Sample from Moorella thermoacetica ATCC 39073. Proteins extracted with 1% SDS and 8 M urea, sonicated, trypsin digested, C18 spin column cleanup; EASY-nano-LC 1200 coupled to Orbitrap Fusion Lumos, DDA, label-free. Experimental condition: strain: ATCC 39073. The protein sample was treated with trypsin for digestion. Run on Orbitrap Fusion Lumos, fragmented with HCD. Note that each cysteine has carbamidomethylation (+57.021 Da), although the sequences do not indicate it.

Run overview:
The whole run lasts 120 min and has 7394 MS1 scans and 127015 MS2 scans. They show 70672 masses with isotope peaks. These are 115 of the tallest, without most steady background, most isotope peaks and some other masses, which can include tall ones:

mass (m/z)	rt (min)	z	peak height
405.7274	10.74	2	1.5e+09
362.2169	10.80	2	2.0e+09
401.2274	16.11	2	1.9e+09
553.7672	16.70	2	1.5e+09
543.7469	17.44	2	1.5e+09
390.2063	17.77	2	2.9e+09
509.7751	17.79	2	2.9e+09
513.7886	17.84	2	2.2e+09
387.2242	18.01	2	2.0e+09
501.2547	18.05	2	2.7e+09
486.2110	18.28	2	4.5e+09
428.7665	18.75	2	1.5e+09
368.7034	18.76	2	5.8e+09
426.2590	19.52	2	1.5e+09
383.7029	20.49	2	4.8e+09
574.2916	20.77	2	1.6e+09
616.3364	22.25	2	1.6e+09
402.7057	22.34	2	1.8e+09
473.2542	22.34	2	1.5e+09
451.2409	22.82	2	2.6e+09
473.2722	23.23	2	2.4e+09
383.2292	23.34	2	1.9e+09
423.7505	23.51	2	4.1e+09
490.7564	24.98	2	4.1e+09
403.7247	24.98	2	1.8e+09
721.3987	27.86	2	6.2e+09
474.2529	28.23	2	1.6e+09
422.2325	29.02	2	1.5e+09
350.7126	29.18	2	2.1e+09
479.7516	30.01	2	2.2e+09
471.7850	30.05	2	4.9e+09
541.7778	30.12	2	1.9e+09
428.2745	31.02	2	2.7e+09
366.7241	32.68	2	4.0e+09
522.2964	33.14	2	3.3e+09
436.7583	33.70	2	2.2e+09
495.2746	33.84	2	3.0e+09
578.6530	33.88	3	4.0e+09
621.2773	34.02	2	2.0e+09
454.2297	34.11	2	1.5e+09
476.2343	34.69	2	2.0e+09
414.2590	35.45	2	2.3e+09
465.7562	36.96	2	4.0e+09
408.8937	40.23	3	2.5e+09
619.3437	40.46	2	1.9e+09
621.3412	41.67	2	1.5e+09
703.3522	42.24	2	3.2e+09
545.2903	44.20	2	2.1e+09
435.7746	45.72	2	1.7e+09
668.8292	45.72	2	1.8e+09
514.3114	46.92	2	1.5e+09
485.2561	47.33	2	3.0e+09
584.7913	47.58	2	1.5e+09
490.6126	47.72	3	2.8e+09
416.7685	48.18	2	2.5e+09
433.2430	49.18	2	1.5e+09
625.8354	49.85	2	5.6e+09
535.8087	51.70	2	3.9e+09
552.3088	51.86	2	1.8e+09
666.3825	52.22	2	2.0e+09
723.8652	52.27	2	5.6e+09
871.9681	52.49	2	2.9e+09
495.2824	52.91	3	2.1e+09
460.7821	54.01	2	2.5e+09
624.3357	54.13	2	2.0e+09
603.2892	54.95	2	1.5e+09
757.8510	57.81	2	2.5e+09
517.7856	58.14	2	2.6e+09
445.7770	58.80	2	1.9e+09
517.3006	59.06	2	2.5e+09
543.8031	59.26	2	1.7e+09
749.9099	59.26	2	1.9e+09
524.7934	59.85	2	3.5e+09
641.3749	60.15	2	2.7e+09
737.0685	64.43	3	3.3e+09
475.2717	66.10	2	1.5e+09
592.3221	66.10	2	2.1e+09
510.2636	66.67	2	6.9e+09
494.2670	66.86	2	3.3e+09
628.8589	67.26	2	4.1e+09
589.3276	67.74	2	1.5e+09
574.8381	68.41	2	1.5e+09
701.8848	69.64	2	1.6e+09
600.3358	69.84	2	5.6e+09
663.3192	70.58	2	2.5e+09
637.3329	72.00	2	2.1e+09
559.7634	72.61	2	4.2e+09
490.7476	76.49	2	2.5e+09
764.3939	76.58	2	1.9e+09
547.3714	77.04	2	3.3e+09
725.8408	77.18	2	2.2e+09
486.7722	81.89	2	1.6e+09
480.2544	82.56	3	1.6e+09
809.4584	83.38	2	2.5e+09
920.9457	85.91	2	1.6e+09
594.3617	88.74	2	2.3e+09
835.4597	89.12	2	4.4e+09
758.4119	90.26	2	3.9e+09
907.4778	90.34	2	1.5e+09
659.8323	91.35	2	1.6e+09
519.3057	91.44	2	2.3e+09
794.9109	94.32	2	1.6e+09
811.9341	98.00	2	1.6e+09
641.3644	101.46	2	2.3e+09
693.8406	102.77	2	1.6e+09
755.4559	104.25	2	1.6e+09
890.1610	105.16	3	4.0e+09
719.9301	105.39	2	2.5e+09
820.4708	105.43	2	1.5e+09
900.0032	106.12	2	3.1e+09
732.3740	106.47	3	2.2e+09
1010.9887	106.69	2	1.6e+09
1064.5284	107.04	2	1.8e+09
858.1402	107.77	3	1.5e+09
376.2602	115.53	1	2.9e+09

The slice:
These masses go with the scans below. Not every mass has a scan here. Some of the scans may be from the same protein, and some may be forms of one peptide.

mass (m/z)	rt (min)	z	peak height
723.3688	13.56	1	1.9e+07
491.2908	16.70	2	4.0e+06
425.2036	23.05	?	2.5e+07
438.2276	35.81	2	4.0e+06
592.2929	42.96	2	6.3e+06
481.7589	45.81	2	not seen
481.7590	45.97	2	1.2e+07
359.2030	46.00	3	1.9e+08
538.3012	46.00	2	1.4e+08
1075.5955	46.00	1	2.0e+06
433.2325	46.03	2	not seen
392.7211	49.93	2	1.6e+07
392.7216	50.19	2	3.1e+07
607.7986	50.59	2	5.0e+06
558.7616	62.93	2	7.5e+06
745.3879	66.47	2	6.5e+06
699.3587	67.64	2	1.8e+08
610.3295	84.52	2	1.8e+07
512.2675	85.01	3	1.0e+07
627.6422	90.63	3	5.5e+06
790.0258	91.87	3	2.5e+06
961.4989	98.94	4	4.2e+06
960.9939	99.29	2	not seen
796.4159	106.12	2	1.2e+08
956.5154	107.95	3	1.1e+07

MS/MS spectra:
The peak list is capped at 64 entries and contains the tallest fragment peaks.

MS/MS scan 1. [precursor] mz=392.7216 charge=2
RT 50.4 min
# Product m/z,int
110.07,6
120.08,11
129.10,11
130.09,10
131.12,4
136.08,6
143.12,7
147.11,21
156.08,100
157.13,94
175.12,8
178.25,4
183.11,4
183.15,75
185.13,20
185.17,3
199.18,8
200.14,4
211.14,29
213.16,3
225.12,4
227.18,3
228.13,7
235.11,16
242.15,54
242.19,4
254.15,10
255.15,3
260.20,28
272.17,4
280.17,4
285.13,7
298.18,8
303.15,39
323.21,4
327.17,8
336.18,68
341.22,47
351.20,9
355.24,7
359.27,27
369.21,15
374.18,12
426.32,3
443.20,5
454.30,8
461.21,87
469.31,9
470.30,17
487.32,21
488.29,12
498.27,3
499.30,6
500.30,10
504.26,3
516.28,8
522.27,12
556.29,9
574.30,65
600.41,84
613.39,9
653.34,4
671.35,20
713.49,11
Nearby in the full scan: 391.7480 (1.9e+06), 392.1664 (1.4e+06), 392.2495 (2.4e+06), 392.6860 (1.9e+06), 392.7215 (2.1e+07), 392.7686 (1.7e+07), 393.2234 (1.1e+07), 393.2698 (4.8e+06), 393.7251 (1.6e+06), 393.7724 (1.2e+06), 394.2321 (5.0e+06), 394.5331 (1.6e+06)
Ion assignments:
| m/z | ion |
|---|---|
| 156.08 | y1 +H |
| 303.15 | y2 +F |
| 374.18 | y3 +A |
| 461.21 | y4 +S |
| 574.30 | y5 +L |
| 671.35 | y6 +P |
| 336.18 | y6 2+ |
| 211.14 | b2 +LP |
| 285.13 | y2-H2O |
| 443.20 | y4-H2O |
| 556.29 | y5-H2O |
| 653.34 | y6-H2O |
| 327.17 | y6-H2O 2+ |
| 183.15 | a2 |
| 280.17 | internal PLS-H2O |
| 298.18 | internal PLS |
| 369.21 | internal PLSA |
| 516.28 | internal PLSAF |
| 110.07 | immonium H |
| 120.08 | immonium F |
Peptide call: LPLSAFH
P(correct): 99%
Alternative assignments: none
Source protein: Major facilitator superfamily MFS_1 (Moth_2413, Q2RFU4)

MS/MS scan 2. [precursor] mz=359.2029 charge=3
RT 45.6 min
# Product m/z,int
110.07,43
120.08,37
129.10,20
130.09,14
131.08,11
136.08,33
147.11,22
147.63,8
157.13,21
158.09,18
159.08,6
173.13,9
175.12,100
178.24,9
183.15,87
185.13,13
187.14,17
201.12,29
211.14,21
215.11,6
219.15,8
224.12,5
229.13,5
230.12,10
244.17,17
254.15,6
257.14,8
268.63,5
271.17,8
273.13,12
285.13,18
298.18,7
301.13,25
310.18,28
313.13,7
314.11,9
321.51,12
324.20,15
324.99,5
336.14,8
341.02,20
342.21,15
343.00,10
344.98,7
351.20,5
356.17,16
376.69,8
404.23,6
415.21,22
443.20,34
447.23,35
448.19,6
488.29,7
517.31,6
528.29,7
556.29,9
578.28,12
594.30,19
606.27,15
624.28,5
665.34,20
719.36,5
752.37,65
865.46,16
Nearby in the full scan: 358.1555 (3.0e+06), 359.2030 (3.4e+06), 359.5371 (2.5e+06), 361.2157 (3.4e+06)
Relative to scan 1, the neutral mass is about 291.16 Da heavier. Recurring here: that scan's b2. Moved by the same mass: scan 1's y1 to 447.23 (y3 here), y2 to 594.30 (y4 here), y3 to 665.34 (y5 here), y4 to 752.37 (y6 here), y5 to 865.46 (y7 here).
Ion assignments:
| m/z | ion |
|---|---|
| 147.11 | y1 +K |
| 310.18 | y2 +Y |
| 447.23 | y3 +H |
| 224.12 | y3 2+ |
| 594.30 | y4 +F |
| 665.34 | y5 +A |
| 752.37 | y6 +S |
| 376.69 | y6 2+ |
| 865.46 | y7 +L |
| 321.51 | y8 3+ +P |
| 211.14 | b2 +LP |
| 129.10 | y1-H2O |
| 130.09 | y1-NH3 |
| 183.15 | a2 |
| 131.08 | internal SA-CO |
| 159.08 | internal SA |
| 173.13 | internal LS-CO |
| 201.12 | internal LS |
| 257.14 | internal FH-CO |
| 273.13 | internal HY-CO |
| 285.13 | internal FH |
| 301.13 | internal HY |
| 356.17 | internal AFH |
| 443.20 | internal SAFH |
| 110.07 | immonium H |
| 120.08 | immonium F |
| 136.08 | immonium Y |
Peptide call: LPLSAFHYK
P(correct): 99%
Alternative assignments: none
Source protein: Major facilitator superfamily MFS_1 (Moth_2413, Q2RFU4)

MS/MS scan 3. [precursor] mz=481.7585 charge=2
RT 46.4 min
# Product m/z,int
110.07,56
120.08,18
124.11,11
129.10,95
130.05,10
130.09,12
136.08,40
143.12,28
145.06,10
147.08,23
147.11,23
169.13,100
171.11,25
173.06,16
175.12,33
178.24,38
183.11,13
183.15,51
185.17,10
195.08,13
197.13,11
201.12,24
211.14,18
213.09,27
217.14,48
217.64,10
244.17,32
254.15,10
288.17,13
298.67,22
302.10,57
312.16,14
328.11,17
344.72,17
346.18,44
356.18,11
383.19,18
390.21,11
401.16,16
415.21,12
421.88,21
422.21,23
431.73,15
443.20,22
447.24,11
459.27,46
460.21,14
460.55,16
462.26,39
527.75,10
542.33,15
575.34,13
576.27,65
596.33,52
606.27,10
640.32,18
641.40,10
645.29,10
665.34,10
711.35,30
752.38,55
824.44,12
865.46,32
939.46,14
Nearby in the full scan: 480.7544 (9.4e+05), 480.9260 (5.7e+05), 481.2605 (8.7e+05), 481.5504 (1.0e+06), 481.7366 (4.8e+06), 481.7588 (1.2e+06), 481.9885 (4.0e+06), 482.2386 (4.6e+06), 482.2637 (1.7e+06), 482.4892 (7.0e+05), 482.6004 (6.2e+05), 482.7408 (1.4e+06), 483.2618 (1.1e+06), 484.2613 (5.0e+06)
Relative to scan 2, the neutral mass is about 113.08 Da lighter. Recurring here: that scan's y1, y3, y5, y6 and y7.
Ion assignments:
| m/z | ion |
|---|---|
| 147.11 | y1 +K |
| 447.24 | y3 +HY |
| 665.34 | y5 +AF |
| 752.38 | y6 +S |
| 865.46 | y7 +L |
| 211.14 | b2 +PL |
| 129.10 | y1-H2O |
| 130.09 | y1-NH3 |
| 183.15 | a2 |
| 443.20 | internal SAFH |
| 110.07 | immonium H |
| 120.08 | immonium F |
| 136.08 | immonium Y |
Peptide call: PLSAFHYK
P(correct): 75%
Alternative assignments: none
Source protein: Major facilitator superfamily MFS_1 (Moth_2413, Q2RFU4), if the peptide is right

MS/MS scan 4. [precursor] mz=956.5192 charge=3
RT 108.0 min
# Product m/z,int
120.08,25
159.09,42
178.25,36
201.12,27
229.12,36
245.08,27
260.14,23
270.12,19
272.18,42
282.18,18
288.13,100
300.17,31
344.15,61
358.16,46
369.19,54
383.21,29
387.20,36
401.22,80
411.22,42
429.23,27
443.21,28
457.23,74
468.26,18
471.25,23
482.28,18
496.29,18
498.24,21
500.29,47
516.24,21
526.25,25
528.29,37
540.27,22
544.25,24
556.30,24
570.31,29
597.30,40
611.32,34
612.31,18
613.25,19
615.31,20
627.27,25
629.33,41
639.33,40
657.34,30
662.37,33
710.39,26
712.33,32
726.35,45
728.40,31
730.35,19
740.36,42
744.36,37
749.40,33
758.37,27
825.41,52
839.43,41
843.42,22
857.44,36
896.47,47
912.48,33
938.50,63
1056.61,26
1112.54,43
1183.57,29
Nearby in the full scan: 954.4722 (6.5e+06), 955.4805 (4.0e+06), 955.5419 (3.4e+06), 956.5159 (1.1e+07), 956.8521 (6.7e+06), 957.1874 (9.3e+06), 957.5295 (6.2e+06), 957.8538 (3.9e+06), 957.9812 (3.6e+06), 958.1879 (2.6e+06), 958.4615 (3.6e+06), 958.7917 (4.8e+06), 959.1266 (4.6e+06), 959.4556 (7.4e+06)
Ion assignments:
| m/z | ion |
|---|---|
| 662.37 | y5 |
| 749.40 | y6 +S |
| 896.47 | y7 +F |
| 1112.54 | y9 +SE |
| 1183.57 | y10 +A |
| 1056.61 | b11 |
| 120.08 | immonium F |
Peptide call: FLVGLGLGAEVPVAFTLASEFSPVQYR
P(correct): 60%
Alternative assignments: none
Source protein: Major facilitator superfamily MFS_1 (Moth_2413, Q2RFU4), if the peptide is right

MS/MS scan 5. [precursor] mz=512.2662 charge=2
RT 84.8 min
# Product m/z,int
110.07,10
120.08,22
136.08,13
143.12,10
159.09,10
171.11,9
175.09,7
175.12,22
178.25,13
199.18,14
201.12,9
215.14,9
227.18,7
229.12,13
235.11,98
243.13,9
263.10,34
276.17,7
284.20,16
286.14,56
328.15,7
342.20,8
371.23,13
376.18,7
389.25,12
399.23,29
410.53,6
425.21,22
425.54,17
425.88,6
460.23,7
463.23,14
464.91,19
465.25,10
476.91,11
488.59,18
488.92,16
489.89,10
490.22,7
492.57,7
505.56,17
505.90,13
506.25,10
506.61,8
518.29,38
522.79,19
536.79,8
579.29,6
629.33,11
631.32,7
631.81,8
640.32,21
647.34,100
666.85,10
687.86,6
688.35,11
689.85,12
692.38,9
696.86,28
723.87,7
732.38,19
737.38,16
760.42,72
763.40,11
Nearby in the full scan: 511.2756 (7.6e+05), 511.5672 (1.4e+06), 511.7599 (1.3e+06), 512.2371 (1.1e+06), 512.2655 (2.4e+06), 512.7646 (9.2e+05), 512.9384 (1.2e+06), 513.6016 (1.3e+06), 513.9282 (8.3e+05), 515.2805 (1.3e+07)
Ion assignments:
| m/z | ion |
|---|---|
| 175.12 | y1 +R |
| 276.17 | y2 +T |
| 389.25 | y3 +L |
| 518.29 | y4 +E |
| 647.34 | y5 +E |
| 760.42 | y6 +I |
| 263.10 | b2 +DF |
| 376.18 | b3 +I |
| 629.33 | y5-H2O |
| 235.11 | a2 |
| 120.08 | immonium F |
Peptide call: DFIEELTR via the M+1 peak
P(correct): 99%
Alternative assignments: none
Source protein: Transcriptional regulator, GntR family (Moth_0608, Q2RKV1)

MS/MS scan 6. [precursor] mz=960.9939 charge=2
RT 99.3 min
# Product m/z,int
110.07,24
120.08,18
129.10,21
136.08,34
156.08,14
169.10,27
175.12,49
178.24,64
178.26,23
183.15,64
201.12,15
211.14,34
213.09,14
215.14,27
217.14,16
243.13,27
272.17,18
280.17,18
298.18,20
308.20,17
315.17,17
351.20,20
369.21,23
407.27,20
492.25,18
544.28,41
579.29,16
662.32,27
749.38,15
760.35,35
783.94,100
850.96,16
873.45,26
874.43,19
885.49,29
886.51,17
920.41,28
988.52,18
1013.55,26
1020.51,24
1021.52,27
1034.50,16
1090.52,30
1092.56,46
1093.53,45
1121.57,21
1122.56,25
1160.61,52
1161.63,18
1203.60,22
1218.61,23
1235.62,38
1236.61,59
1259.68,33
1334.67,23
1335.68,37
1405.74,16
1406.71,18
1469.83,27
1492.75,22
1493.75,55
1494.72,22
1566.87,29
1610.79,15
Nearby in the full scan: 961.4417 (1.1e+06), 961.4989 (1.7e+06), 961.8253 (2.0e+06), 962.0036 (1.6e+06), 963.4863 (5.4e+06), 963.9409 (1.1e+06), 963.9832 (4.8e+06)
Ion assignments:
| m/z | ion |
|---|---|
| 175.12 | y1 +R |
| 272.17 | y2 +P |
| 544.28 | y5 +SNA |
| 760.35 | y7 +TD |
| 873.45 | y8 +I |
| 1020.51 | y9 +F |
| 1121.57 | y10 +T |
| 1235.62 | y11 +N |
| 1334.67 | y12 +V |
| 1492.75 | y14 +SA |
| 1161.63 | b11 |
| 120.08 | immonium F |
| 1021.52 | y9 13C |
Peptide call: FAPISAVNTFITDSNAPR
P(correct): 99%
Alternative assignments: none
Source protein: Transcriptional regulator, GntR family (Moth_0608, Q2RKV1)

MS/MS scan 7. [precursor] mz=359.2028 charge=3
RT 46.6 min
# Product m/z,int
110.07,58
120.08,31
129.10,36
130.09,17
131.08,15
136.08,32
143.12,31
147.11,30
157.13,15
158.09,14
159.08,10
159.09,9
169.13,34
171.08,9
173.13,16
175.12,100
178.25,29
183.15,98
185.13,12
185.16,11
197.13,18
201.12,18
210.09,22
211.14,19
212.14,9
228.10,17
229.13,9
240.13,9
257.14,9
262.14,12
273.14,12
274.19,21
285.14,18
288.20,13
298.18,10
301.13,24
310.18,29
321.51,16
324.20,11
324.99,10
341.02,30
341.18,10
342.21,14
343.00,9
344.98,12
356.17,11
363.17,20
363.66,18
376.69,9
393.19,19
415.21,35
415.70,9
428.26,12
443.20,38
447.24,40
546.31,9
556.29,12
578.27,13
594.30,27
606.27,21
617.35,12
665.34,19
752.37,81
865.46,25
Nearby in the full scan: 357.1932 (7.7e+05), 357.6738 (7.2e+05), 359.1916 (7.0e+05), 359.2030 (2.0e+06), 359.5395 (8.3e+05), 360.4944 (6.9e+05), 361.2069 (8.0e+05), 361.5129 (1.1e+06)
Same precursor as scan 2. Recurring here: scan 2's y2, y3, y4, y5, y6, y6 2+, y7 and y8 3+.
Ion assignments:
| m/z | ion |
|---|---|
| 147.11 | y1 +K |
| 310.18 | y2 +Y |
| 447.24 | y3 +H |
| 594.30 | y4 +F |
| 665.34 | y5 +A |
| 752.37 | y6 +S |
| 376.69 | y6 2+ |
| 865.46 | y7 +L |
| 321.51 | y8 3+ +P |
| 211.14 | b2 +LP |
| 129.10 | y1-H2O |
| 130.09 | y1-NH3 |
| 183.15 | a2 |
| 298.18 | internal PLS |
| 356.17 | internal AFH |
| 443.20 | internal SAFH |
| 110.07 | immonium H |
| 120.08 | immonium F |
| 136.08 | immonium Y |
Peptide call: LPLSAFHYK
P(correct): 99%
Alternative assignments: none
Source protein: Major facilitator superfamily MFS_1 (Moth_2413, Q2RFU4)

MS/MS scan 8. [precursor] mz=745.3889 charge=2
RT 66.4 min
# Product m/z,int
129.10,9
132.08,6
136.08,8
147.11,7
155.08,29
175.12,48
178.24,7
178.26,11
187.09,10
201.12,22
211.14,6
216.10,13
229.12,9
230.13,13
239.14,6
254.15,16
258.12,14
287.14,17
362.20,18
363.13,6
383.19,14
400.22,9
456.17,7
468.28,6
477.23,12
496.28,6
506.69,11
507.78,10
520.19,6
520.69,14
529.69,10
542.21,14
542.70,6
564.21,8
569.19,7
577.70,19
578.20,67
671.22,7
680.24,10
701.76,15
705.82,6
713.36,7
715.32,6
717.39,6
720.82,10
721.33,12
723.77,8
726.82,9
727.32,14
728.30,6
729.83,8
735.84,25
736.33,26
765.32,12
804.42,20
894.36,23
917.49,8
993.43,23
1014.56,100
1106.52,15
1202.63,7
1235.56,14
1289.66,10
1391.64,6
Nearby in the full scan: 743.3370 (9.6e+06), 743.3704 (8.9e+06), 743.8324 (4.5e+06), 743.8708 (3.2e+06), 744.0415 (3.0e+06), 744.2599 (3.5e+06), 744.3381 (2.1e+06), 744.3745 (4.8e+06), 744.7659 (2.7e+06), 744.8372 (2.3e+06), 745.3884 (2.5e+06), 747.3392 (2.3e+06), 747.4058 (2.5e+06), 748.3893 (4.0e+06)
Ion assignments:
| m/z | ion |
|---|---|
| 175.12 | y1 +R |
| 717.39 | y6 |
| 804.42 | y7 +S |
| 917.49 | y8 +L |
| 1014.56 | y9 +P |
| 507.78 | y9 2+ |
| 1202.63 | y11 +GM |
| 1289.66 | y12 +S |
| 201.12 | b2 +IS |
| 363.13 | internal SSGM |
Peptide call: ISSGMPLSVNELSR
P(correct): 99%
Alternative assignments: none
Source protein: Transcriptional regulator, GntR family (Moth_0608, Q2RKV1)

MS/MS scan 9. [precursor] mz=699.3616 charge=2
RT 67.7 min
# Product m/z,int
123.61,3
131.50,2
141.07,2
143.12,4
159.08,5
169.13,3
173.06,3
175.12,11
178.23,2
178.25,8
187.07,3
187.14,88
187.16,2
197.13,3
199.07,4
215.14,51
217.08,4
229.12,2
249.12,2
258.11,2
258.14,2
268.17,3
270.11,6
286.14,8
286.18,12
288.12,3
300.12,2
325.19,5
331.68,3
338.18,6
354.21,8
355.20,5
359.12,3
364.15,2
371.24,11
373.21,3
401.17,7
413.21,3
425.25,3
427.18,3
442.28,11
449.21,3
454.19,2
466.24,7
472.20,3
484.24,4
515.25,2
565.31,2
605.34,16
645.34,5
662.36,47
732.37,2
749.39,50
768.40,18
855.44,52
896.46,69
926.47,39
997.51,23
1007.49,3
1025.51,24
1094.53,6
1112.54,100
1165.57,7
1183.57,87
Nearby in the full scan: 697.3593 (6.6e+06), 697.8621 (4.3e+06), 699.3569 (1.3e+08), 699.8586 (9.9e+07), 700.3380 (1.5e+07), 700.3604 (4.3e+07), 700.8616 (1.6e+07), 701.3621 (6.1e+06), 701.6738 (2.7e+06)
Ion assignments:
| m/z | ion |
|---|---|
| 175.12 | y1 +R |
| 338.18 | y2 +Y |
| 466.24 | y3 +Q |
| 565.31 | y4 +V |
| 662.36 | y5 +P |
| 749.39 | y6 +S |
| 896.46 | y7 +F |
| 1025.51 | y8 +E |
| 1112.54 | y9 +S |
| 1183.57 | y10 +A |
| 215.14 | b2 +TL |
| 286.18 | b3 +A |
| 373.21 | b4 +S |
| 449.21 | y3-NH3 |
| 645.34 | y5-NH3 |
| 732.37 | y6-NH3 |
| 1007.49 | y8-H2O |
| 1094.53 | y9-H2O |
| 1165.57 | y10-H2O |
| 197.13 | b2-H2O |
| 268.17 | b3-H2O |
| 355.20 | b4-H2O |
| 484.24 | b5-H2O |
| 187.14 | a2 |
| 141.07 | internal AS-H2O |
| 159.08 | internal AS |
| 199.07 | internal SE-H2O |
| 217.08 | internal SE |
| 270.11 | internal ASE-H2O |
| 288.12 | internal ASE |
| 325.19 | internal PVQ |
| 364.15 | internal SEF |
Peptide call: TLASEFSPVQYR
P(correct): 90%
Alternative assignments: none
Source protein: Major facilitator superfamily MFS_1 (Moth_2413, Q2RFU4)

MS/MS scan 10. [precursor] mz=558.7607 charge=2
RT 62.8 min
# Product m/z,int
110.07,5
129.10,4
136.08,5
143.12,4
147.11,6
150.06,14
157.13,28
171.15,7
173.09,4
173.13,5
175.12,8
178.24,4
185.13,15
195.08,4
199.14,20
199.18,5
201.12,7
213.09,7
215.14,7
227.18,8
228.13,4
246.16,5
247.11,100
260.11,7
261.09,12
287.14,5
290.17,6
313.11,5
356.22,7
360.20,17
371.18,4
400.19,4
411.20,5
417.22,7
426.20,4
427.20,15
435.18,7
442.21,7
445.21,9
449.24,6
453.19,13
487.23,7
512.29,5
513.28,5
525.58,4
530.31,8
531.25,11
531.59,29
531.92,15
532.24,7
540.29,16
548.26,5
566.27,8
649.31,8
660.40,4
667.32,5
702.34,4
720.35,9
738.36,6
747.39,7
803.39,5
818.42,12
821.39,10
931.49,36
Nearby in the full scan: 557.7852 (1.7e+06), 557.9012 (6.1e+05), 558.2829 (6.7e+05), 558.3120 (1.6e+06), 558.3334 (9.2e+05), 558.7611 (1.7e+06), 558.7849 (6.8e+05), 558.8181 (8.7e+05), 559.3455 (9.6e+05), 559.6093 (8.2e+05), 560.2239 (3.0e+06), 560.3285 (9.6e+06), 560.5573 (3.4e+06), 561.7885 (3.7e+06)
Ion assignments:
| m/z | ion |
|---|---|
| 150.06 | y1 +M |
| 453.19 | b3 +EWH |
| 566.27 | b4 +L |
| 667.32 | b5 +T |
| 738.36 | b6 +A |
| 260.11 | y2-H2O |
| 261.09 | y2-NH3 |
| 435.18 | b3-H2O |
| 548.26 | b4-H2O |
| 649.31 | b5-H2O |
| 720.35 | b6-H2O |
| 821.39 | b7-H2O |
| 411.20 | b7-H2O 2+ |
| 110.07 | immonium H |
Peptide call: EWHLTATQM
P(correct): 99%
Alternative assignments: none
Source protein: Major facilitator superfamily MFS_1 (Moth_2413, Q2RFU4)

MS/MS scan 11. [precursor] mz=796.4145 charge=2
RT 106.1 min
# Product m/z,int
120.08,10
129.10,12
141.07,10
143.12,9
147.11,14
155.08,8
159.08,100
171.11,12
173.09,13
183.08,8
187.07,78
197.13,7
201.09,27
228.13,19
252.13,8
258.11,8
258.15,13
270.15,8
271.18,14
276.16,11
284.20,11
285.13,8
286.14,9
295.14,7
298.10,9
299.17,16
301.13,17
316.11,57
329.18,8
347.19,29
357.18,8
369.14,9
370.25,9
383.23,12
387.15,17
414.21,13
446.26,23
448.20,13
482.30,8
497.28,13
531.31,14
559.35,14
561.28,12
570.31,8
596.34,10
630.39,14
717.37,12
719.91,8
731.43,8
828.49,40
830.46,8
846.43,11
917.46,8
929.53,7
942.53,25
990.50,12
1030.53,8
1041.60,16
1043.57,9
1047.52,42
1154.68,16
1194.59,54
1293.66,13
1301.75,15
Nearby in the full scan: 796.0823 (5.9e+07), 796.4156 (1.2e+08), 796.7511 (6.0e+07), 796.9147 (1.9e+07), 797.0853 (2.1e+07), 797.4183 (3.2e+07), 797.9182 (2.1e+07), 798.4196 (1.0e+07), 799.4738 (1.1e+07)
Ion assignments:
| m/z | ion |
|---|---|
| 531.31 | y4 |
| 990.50 | y9 |
| 1047.52 | y10 +G |
| 1194.59 | y11 +F |
| 1293.66 | y12 +V |
| 171.11 | b2 +GL |
| 228.13 | b3 +G |
| 299.17 | b4 +A |
| 143.12 | a2 |
| 271.18 | a4 |
| 120.08 | immonium F |
Peptide call: GLGAVFGGSLSDLWGR
P(correct): 99%
Alternative assignments: none
Source protein: Major facilitator superfamily MFS_1 (Moth_2413, Q2RFU4)

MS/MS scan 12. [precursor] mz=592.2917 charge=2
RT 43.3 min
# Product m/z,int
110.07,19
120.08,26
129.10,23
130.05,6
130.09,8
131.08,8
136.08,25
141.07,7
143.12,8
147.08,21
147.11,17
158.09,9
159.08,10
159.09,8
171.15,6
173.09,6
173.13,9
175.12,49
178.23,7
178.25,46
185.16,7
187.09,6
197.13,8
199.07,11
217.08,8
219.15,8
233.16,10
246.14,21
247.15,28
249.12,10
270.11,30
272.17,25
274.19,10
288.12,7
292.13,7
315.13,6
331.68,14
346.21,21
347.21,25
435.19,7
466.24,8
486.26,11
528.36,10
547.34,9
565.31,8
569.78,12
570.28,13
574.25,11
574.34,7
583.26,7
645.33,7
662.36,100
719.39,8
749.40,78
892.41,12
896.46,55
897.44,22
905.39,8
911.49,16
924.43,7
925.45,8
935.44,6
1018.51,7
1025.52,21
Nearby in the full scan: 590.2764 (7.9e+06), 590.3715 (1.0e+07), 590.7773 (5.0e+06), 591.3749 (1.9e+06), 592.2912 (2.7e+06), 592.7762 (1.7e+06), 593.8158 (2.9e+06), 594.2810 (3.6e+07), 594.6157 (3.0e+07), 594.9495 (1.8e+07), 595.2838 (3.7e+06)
Relative to scan 9, this peptide measures about 214.14 Da lighter. Recurring here: that scan's y1, y3, y4, y5, y6, y7 and y8.
Ion assignments:
| m/z | ion |
|---|---|
| 175.12 | y1 +R |
| 466.24 | y3 +QY |
| 565.31 | y4 +V |
| 662.36 | y5 +P |
| 331.68 | y5 2+ |
| 749.40 | y6 +S |
| 896.46 | y7 +F |
| 1025.52 | y8 +E |
| 159.08 | b2 +AS |
| 288.12 | b3 +E |
| 435.19 | b4 +F |
| 158.09 | y1-NH3 |
| 645.33 | y5-NH3 |
| 141.07 | b2-H2O |
| 270.11 | b3-H2O |
| 131.08 | a2 |
| 197.13 | internal PV |
| 199.07 | internal SE-H2O |
| 217.08 | internal SE |
| 292.13 | internal QY |
| 120.08 | immonium F |
| 136.08 | immonium Y |
Peptide call: ASEFSPVQYR
P(correct): 99%
Alternative assignments: none
Source protein: Major facilitator superfamily MFS_1 (Moth_2413, Q2RFU4)

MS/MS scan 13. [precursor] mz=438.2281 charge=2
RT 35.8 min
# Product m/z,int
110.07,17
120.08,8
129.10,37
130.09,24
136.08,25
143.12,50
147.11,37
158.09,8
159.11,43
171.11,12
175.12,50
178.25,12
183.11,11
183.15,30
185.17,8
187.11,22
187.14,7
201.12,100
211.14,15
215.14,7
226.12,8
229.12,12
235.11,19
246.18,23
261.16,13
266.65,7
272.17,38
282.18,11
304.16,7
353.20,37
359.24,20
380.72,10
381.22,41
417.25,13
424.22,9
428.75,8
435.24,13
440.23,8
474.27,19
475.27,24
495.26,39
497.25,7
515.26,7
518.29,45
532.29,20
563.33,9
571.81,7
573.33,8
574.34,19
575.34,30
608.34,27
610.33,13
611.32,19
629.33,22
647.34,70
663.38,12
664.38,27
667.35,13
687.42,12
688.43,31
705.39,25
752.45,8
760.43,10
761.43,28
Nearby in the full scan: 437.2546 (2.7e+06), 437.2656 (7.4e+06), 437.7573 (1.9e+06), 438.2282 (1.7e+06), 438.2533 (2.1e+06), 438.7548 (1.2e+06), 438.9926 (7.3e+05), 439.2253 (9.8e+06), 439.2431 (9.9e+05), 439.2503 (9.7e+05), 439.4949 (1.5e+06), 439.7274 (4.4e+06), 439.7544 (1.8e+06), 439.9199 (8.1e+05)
Ion assignments:
| m/z | ion |
|---|---|
| 175.12 | y1 +R |
| 304.16 | y2 +E |
| 417.25 | y3 +L |
| 518.29 | y4 +T |
| 647.34 | y5 +E |
| 760.43 | y6 +L |
| 380.72 | y6 2+ |
| 229.12 | b2 +DL |
| 158.09 | y1-NH3 |
| 629.33 | y5-H2O |
| 201.12 | a2 |
Peptide call: DLETLER
P(correct): 95%
Alternative assignments: none
Source protein: Transcriptional regulator, GntR family (Moth_0608, Q2RKV1)
Likely interfering peptide: GLPLAYNK/2 at m/z 438.25, with y1 147.11, b2 171.11, y2 261.16, y3 424.22, y4 495.26, y5 608.34, y6 705.39

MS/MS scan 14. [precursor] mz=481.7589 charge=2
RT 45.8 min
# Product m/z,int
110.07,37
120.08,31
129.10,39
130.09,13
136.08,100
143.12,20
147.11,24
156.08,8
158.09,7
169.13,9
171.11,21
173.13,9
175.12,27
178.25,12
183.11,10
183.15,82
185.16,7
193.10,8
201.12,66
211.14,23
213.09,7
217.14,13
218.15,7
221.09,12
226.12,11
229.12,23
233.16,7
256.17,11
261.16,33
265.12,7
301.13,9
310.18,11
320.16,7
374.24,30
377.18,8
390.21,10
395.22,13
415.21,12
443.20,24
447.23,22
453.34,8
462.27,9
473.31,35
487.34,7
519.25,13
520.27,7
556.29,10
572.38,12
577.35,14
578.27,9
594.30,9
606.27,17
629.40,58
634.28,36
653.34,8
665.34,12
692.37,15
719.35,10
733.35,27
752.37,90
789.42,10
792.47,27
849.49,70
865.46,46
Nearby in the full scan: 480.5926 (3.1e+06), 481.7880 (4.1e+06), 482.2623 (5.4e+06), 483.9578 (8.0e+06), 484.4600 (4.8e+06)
Against scan 7, this peptide measures about 113.08 Da lighter. Recurring here: that scan's y1, y2, y3, y4, y5, y6 and y7.
Ion assignments:
| m/z | ion |
|---|---|
| 147.11 | y1 +K |
| 310.18 | y2 +Y |
| 447.23 | y3 +H |
| 594.30 | y4 +F |
| 665.34 | y5 +A |
| 752.37 | y6 +S |
| 865.46 | y7 +L |
| 211.14 | b2 +PL |
| 653.34 | b6 |
| 129.10 | y1-H2O |
| 130.09 | y1-NH3 |
| 183.15 | a2 |
| 443.20 | internal SAFH |
| 110.07 | immonium H |
| 120.08 | immonium F |
| 136.08 | immonium Y |
Peptide call: PLSAFHYK
P(correct): 99%
Alternative assignments: none
Source protein: Major facilitator superfamily MFS_1 (Moth_2413, Q2RFU4)

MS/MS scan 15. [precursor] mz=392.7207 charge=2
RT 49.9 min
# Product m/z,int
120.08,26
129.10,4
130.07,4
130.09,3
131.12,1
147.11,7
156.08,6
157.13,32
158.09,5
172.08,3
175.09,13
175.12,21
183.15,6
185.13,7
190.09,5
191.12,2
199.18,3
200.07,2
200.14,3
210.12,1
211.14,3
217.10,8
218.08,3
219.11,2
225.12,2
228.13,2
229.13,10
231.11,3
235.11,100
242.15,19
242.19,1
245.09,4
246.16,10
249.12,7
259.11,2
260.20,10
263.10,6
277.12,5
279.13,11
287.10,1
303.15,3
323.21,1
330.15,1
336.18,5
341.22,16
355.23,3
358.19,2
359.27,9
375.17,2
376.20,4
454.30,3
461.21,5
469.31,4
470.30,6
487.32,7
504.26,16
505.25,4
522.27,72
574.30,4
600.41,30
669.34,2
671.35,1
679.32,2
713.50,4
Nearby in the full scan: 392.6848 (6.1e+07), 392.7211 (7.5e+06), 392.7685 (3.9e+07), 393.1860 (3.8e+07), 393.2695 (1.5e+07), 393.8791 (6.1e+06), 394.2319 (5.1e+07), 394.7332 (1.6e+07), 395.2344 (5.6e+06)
Same precursor as scan 1 and at about the same time. The peaks in common include that scan's b2, y1, y2, y4, y5, y6 and y6 2+.
Ion assignments:
| m/z | ion |
|---|---|
| 156.08 | y1 +H |
| 303.15 | y2 +F |
| 461.21 | y4 +SA |
| 231.11 | y4 2+ |
| 574.30 | y5 +L |
| 671.35 | y6 +P |
| 336.18 | y6 2+ |
| 211.14 | b2 +LP |
| 183.15 | a2 |
| 120.08 | immonium F |
Peptide call: LPLSAFH
P(correct): 70%
Alternative assignments: none
Source protein: Major facilitator superfamily MFS_1 (Moth_2413, Q2RFU4), if the peptide is right

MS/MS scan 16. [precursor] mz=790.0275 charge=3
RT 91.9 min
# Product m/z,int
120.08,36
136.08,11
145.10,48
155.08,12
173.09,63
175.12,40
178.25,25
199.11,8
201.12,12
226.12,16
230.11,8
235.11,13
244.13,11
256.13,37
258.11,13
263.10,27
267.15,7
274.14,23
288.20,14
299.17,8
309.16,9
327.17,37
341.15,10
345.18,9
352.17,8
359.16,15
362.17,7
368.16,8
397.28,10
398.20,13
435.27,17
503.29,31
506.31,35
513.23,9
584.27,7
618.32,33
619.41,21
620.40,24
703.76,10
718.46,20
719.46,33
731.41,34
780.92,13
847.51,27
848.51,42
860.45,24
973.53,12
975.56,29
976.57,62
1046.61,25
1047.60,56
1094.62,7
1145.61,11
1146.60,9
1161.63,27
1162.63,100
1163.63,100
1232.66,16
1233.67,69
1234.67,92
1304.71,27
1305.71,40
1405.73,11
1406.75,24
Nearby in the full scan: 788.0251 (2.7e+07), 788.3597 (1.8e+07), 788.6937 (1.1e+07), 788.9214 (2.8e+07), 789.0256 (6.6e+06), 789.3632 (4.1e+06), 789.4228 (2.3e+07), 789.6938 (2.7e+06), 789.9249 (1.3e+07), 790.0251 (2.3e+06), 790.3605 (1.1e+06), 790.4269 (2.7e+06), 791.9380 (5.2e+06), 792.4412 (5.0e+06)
Ion assignments: nothing assigned
Peptide call: not identified
Seems to contain ions of: TATAADAQEVIAFIR/2 at m/z 788.92, with b2 173.09, y1 175.12, b3 274.14, y2 288.20, b4 345.18, y3 435.27, y4 506.31, y6 718.46, y7 847.51, y8 975.56, y9 1046.61, y10 1161.63, y11 1232.66

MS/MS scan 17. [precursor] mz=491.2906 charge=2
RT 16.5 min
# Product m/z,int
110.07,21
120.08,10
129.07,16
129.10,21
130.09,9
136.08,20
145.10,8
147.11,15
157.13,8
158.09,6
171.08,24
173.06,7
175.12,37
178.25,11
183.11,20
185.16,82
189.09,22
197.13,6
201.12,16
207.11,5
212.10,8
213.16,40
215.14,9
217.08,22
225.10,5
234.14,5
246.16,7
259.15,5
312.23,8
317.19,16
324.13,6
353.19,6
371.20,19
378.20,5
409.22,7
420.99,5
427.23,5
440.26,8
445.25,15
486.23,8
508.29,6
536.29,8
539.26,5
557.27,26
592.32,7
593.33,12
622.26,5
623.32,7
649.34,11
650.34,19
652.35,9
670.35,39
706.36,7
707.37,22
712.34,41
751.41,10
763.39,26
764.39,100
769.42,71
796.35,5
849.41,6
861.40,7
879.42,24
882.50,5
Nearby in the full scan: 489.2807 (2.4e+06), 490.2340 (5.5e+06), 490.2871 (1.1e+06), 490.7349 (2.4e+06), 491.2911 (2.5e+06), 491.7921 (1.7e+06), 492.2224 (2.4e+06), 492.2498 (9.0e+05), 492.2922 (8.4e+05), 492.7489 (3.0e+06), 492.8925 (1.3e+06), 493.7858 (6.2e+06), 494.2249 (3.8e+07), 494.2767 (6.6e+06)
Ion assignments:
| m/z | ion |
|---|---|
| 147.11 | y1 +K |
| 234.14 | y2 +S |
| 371.20 | y3 +H |
| 486.23 | y4 +D |
| 557.27 | y5 +A |
| 670.35 | y6 +L |
| 769.42 | y7 +V |
| 882.50 | y8 +I |
| 213.16 | b2 +VI |
| 312.23 | b3 +V |
| 129.10 | y1-H2O |
| 130.09 | y1-NH3 |
| 353.19 | y3-H2O |
| 539.26 | y5-H2O |
| 652.35 | y6-H2O |
| 751.41 | y7-H2O |
| 185.16 | a2 |
| 324.13 | internal ADH |
| 110.07 | immonium H |
Peptide call: VIVLADHSK
P(correct): 99%
Alternative assignments: none
Source protein: Transcriptional regulator, GntR family (Moth_0608, Q2RKV1)
Likely interfering peptide: TDGGGFQAAR/2 at m/z 490.23, with y1 175.12, b2 217.08, y2 246.16, y3 317.19, y4 445.25, y5 592.32, y6 649.34, y7 706.36, y8 763.39

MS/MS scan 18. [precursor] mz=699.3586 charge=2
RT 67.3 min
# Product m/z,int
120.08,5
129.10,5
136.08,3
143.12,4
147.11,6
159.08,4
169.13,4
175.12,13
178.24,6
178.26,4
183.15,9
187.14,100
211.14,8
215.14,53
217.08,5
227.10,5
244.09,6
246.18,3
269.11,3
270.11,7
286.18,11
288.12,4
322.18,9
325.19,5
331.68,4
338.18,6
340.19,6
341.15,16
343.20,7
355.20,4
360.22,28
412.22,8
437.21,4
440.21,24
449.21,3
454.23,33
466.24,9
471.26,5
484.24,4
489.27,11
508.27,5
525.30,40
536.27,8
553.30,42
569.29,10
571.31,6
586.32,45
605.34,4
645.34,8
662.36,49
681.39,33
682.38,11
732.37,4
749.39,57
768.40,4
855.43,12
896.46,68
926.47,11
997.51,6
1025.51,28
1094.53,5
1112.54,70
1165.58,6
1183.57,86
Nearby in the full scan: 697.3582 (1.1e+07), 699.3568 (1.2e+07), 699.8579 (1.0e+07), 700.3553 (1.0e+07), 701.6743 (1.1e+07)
Same precursor as scan 9 and at about the same time. Recurring here: scan 9's y2, y3, y5, y6, y7, y8, y9 and y10.
Ion assignments:
| m/z | ion |
|---|---|
| 175.12 | y1 +R |
| 338.18 | y2 +Y |
| 466.24 | y3 +Q |
| 662.36 | y5 +PV |
| 749.39 | y6 +S |
| 896.46 | y7 +F |
| 1025.51 | y8 +E |
| 1112.54 | y9 +S |
| 1183.57 | y10 +A |
| 215.14 | b2 +TL |
| 286.18 | b3 +A |
| 449.21 | y3-NH3 |
| 645.34 | y5-NH3 |
| 732.37 | y6-NH3 |
| 1094.53 | y9-H2O |
| 355.20 | b4-H2O |
| 484.24 | b5-H2O |
| 187.14 | a2 |
| 159.08 | internal AS |
| 217.08 | internal SE |
| 270.11 | internal ASE-H2O |
| 288.12 | internal ASE |
| 325.19 | internal PVQ |
| 412.22 | internal SPVQ |
| 120.08 | immonium F |
| 136.08 | immonium Y |
Peptide call: TLASEFSPVQYR
P(correct): 99%
Alternative assignments: none
Source protein: Major facilitator superfamily MFS_1 (Moth_2413, Q2RFU4)

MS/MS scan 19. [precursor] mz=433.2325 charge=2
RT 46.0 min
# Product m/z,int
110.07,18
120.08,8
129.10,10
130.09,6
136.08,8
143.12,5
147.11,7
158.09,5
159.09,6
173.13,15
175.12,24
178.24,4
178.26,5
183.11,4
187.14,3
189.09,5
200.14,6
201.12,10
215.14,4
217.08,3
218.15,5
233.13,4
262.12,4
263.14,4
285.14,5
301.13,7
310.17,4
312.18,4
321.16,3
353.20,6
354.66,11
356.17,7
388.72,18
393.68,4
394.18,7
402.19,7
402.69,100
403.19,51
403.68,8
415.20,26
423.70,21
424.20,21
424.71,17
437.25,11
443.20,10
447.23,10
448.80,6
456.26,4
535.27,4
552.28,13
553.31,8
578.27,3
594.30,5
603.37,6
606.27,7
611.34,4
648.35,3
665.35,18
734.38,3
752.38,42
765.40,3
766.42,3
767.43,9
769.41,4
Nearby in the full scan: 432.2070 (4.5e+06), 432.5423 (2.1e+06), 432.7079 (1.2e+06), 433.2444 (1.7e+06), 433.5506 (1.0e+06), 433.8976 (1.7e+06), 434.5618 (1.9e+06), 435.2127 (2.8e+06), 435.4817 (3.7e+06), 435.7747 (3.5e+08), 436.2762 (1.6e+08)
Compared with scan 14, this peptide measures about 97.05 Da lighter. The peaks in common include scan 14's y1, y2, y3, y4, y5 and y6.
Ion assignments:
| m/z | ion |
|---|---|
| 147.11 | y1 +K |
| 310.17 | y2 +Y |
| 447.23 | y3 +H |
| 594.30 | y4 +F |
| 665.35 | y5 +A |
| 752.38 | y6 +S |
| 201.12 | b2 +LS |
| 129.10 | y1-H2O |
| 130.09 | y1-NH3 |
| 183.11 | b2-H2O |
| 173.13 | a2 |
| 424.71 | precursor-NH3 2+ |
| 356.17 | internal AFH |
| 443.20 | internal SAFH |
| 110.07 | immonium H |
| 120.08 | immonium F |
| 136.08 | immonium Y |
Peptide call: LSAFHYK
P(correct): 99%
Alternative assignments: none
Source protein: Major facilitator superfamily MFS_1 (Moth_2413, Q2RFU4)

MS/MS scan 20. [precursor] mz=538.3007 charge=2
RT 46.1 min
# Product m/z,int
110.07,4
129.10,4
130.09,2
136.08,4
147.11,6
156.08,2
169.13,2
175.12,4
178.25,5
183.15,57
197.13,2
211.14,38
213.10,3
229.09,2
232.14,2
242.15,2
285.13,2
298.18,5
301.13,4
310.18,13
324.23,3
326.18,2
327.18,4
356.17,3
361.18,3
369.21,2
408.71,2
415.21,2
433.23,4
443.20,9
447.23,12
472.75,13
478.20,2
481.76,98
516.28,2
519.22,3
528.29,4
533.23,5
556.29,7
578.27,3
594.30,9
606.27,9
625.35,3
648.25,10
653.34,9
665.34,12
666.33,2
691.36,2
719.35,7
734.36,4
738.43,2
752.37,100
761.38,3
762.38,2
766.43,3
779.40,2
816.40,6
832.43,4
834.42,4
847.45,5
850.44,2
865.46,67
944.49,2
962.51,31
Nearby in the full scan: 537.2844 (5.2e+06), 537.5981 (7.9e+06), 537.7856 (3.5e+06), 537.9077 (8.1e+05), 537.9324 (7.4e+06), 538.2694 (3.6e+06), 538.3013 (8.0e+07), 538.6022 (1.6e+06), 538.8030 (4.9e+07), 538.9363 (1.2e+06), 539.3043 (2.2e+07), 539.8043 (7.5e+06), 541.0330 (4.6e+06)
Same neutral mass as scan 2, in a different charge state. The peaks in common include scan 2's b2, y1, y2, y3, y4, y5, y6 and y7.
Ion assignments:
| m/z | ion |
|---|---|
| 147.11 | y1 +K |
| 310.18 | y2 +Y |
| 447.23 | y3 +H |
| 594.30 | y4 +F |
| 665.34 | y5 +A |
| 752.37 | y6 +S |
| 865.46 | y7 +L |
| 433.23 | y7 2+ |
| 962.51 | y8 +P |
| 481.76 | y8 2+ |
| 211.14 | b2 +LP |
| 324.23 | b3 +L |
| 766.43 | b7 |
| 129.10 | y1-H2O |
| 130.09 | y1-NH3 |
| 734.36 | y6-H2O |
| 847.45 | y7-H2O |
| 944.49 | y8-H2O |
| 472.75 | y8-H2O 2+ |
| 183.15 | a2 |
| 738.43 | a7 |
| 285.13 | internal FH |
| 298.18 | internal PLS |
| 301.13 | internal HY |
| 356.17 | internal AFH |
| 369.21 | internal PLSA |
| 443.20 | internal SAFH |
| 516.28 | internal PLSAF |
| 653.34 | internal PLSAFH |
| 110.07 | immonium H |
| 136.08 | immonium Y |
Peptide call: LPLSAFHYK
P(correct): 99%
Alternative assignments: none
Source protein: Major facilitator superfamily MFS_1 (Moth_2413, Q2RFU4)
Likely interfering peptide: ETGAHLGLALDGDADR/3 at m/z 537.60, with y1 175.12, y3 361.18, y5 533.23, b8 779.40, b9 850.44

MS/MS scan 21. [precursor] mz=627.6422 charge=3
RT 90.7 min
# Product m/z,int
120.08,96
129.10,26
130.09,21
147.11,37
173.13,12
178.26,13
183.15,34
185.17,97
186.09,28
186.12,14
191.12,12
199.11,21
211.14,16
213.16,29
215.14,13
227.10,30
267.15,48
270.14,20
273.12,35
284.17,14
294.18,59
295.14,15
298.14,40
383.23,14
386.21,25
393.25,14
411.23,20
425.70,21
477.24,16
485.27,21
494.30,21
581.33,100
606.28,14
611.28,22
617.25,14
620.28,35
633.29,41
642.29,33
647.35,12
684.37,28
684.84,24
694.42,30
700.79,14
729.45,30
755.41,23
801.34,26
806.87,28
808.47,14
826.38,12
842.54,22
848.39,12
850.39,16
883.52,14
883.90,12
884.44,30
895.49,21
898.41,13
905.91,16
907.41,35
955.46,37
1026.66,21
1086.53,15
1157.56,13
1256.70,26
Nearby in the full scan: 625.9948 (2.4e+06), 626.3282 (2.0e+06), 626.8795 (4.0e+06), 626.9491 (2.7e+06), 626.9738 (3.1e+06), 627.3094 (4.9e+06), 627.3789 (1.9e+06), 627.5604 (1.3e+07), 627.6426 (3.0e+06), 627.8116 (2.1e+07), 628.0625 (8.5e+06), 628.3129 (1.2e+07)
Ion assignments: nothing assigned
Peptide call: no reliable match

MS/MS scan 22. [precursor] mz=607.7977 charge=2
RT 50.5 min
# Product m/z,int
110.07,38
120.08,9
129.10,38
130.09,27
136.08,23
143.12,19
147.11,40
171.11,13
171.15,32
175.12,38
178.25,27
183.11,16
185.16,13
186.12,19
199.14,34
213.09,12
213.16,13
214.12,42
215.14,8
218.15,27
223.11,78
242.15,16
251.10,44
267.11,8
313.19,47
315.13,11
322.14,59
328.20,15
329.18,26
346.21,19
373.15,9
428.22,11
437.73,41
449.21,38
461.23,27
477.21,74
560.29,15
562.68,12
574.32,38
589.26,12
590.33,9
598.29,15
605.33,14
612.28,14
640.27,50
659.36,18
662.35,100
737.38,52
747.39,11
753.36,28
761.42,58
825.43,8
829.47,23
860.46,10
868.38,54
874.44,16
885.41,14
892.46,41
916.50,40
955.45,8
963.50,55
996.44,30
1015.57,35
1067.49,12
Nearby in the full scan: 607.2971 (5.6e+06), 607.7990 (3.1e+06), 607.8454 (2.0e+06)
Ion assignments:
| m/z | ion |
|---|---|
| 175.12 | y1 +R |
| 605.33 | y5 |
| 662.35 | y6 +G |
| 761.42 | y7 +V |
| 892.46 | y8 +M |
| 963.50 | y9 +A |
| 251.10 | b2 +SY |
| 322.14 | b3 +A |
| 874.44 | y8-H2O |
| 437.73 | y8-H2O 2+ |
| 223.11 | a2 |
| 136.08 | immonium Y |
Peptide call: SYAMVGSLTER via the M+1 peak
P(correct): 99%
Alternative assignments: none
Source protein: Transcriptional regulator, GntR family (Moth_0608, Q2RKV1)

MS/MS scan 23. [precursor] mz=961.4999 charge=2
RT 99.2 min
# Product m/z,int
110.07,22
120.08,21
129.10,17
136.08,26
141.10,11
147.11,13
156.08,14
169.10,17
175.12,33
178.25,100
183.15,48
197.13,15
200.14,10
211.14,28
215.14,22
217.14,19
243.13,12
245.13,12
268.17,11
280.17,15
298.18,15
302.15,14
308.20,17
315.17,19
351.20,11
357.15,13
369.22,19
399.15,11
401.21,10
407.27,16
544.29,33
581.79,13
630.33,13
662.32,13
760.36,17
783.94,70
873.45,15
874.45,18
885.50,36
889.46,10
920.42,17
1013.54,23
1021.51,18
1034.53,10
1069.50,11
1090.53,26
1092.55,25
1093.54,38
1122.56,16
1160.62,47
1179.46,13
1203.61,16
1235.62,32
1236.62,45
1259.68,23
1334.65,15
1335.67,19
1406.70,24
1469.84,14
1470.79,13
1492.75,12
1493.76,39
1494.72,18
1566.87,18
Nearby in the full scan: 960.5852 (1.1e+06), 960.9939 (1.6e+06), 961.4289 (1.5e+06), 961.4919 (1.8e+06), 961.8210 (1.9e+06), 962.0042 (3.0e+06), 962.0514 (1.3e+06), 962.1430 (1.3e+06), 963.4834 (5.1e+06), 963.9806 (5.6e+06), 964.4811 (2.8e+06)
Ion assignments:
| m/z | ion |
|---|---|
| 175.12 | y1 +R |
| 544.29 | y5 |
| 760.36 | y7 +TD |
| 873.45 | y8 +I |
| 1235.62 | y11 +NTF |
| 1334.65 | y12 +V |
| 1492.75 | y14 +SA |
| 120.08 | immonium F |
| 874.45 | y8 13C |
| 1236.62 | y11 13C |
| 1493.76 | y14 13C |
Peptide call: FAPISAVNTFITDSNAPR via the M+1 peak
P(correct): 65%
Alternative assignments: none
Source protein: Transcriptional regulator, GntR family (Moth_0608, Q2RKV1), if the peptide is right

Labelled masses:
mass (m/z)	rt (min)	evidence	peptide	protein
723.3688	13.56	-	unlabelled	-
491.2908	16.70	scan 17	VIVLADHSK	Transcriptional regulator, GntR family (Q2RKV1)
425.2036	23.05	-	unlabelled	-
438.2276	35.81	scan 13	DLETLER	Transcriptional regulator, GntR family (Q2RKV1)
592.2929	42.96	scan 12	ASEFSPVQYR	Major facilitator superfamily MFS_1 (Q2RFU4)
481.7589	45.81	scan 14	PLSAFHYK	Major facilitator superfamily MFS_1 (Q2RFU4)
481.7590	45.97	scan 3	PLSAFHYK (uncertain)	Major facilitator superfamily MFS_1 (Q2RFU4), if the peptide is right
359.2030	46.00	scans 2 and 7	LPLSAFHYK	Major facilitator superfamily MFS_1 (Q2RFU4)
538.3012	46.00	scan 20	LPLSAFHYK	Major facilitator superfamily MFS_1 (Q2RFU4)
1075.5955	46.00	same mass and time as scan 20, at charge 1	LPLSAFHYK	Major facilitator superfamily MFS_1 (Q2RFU4)
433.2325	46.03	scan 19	LSAFHYK	Major facilitator superfamily MFS_1 (Q2RFU4)
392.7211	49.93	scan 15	LPLSAFH (uncertain)	Major facilitator superfamily MFS_1 (Q2RFU4), if the peptide is right
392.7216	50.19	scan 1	LPLSAFH	Major facilitator superfamily MFS_1 (Q2RFU4)
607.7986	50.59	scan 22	SYAMVGSLTER via the M+1 peak	Transcriptional regulator, GntR family (Q2RKV1)
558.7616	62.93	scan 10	EWHLTATQM	Major facilitator superfamily MFS_1 (Q2RFU4)
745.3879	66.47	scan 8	ISSGMPLSVNELSR	Transcriptional regulator, GntR family (Q2RKV1)
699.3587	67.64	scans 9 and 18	TLASEFSPVQYR	Major facilitator superfamily MFS_1 (Q2RFU4)
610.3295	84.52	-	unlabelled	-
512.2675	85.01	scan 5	DFIEELTR via the M+1 peak	Transcriptional regulator, GntR family (Q2RKV1)
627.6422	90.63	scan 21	unlabelled	-
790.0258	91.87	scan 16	unlabelled	-
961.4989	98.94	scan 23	FAPISAVNTFITDSNAPR via the M+1 peak (uncertain)	Transcriptional regulator, GntR family (Q2RKV1), if the peptide is right
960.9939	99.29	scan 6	FAPISAVNTFITDSNAPR	Transcriptional regulator, GntR family (Q2RKV1)
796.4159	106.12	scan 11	GLGAVFGGSLSDLWGR	Major facilitator superfamily MFS_1 (Q2RFU4)
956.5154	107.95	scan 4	FLVGLGLGAEVPVAFTLASEFSPVQYR (uncertain)	Major facilitator superfamily MFS_1 (Q2RFU4), if the peptide is right

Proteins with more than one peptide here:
- Scans 1, 2, 7, 9, 10, 11, 12, 14, 18, 19 and 20: 8 peptides of Major facilitator superfamily MFS_1 (Moth_2413, Q2RFU4). These scans cover residues 10-18, 47-55, 67-82 and 129-140 of its 447 residues. Scans 3, 4 and 15 may belong here too.
- Scans 5, 6, 8, 13, 17 and 22: 6 peptides of Transcriptional regulator, GntR family (Moth_0608, Q2RKV1). These scans cover residues 14-27, 39-45, 150-160, 204-212 and 221-246 of its 254 residues. Scan 23 may belong here too.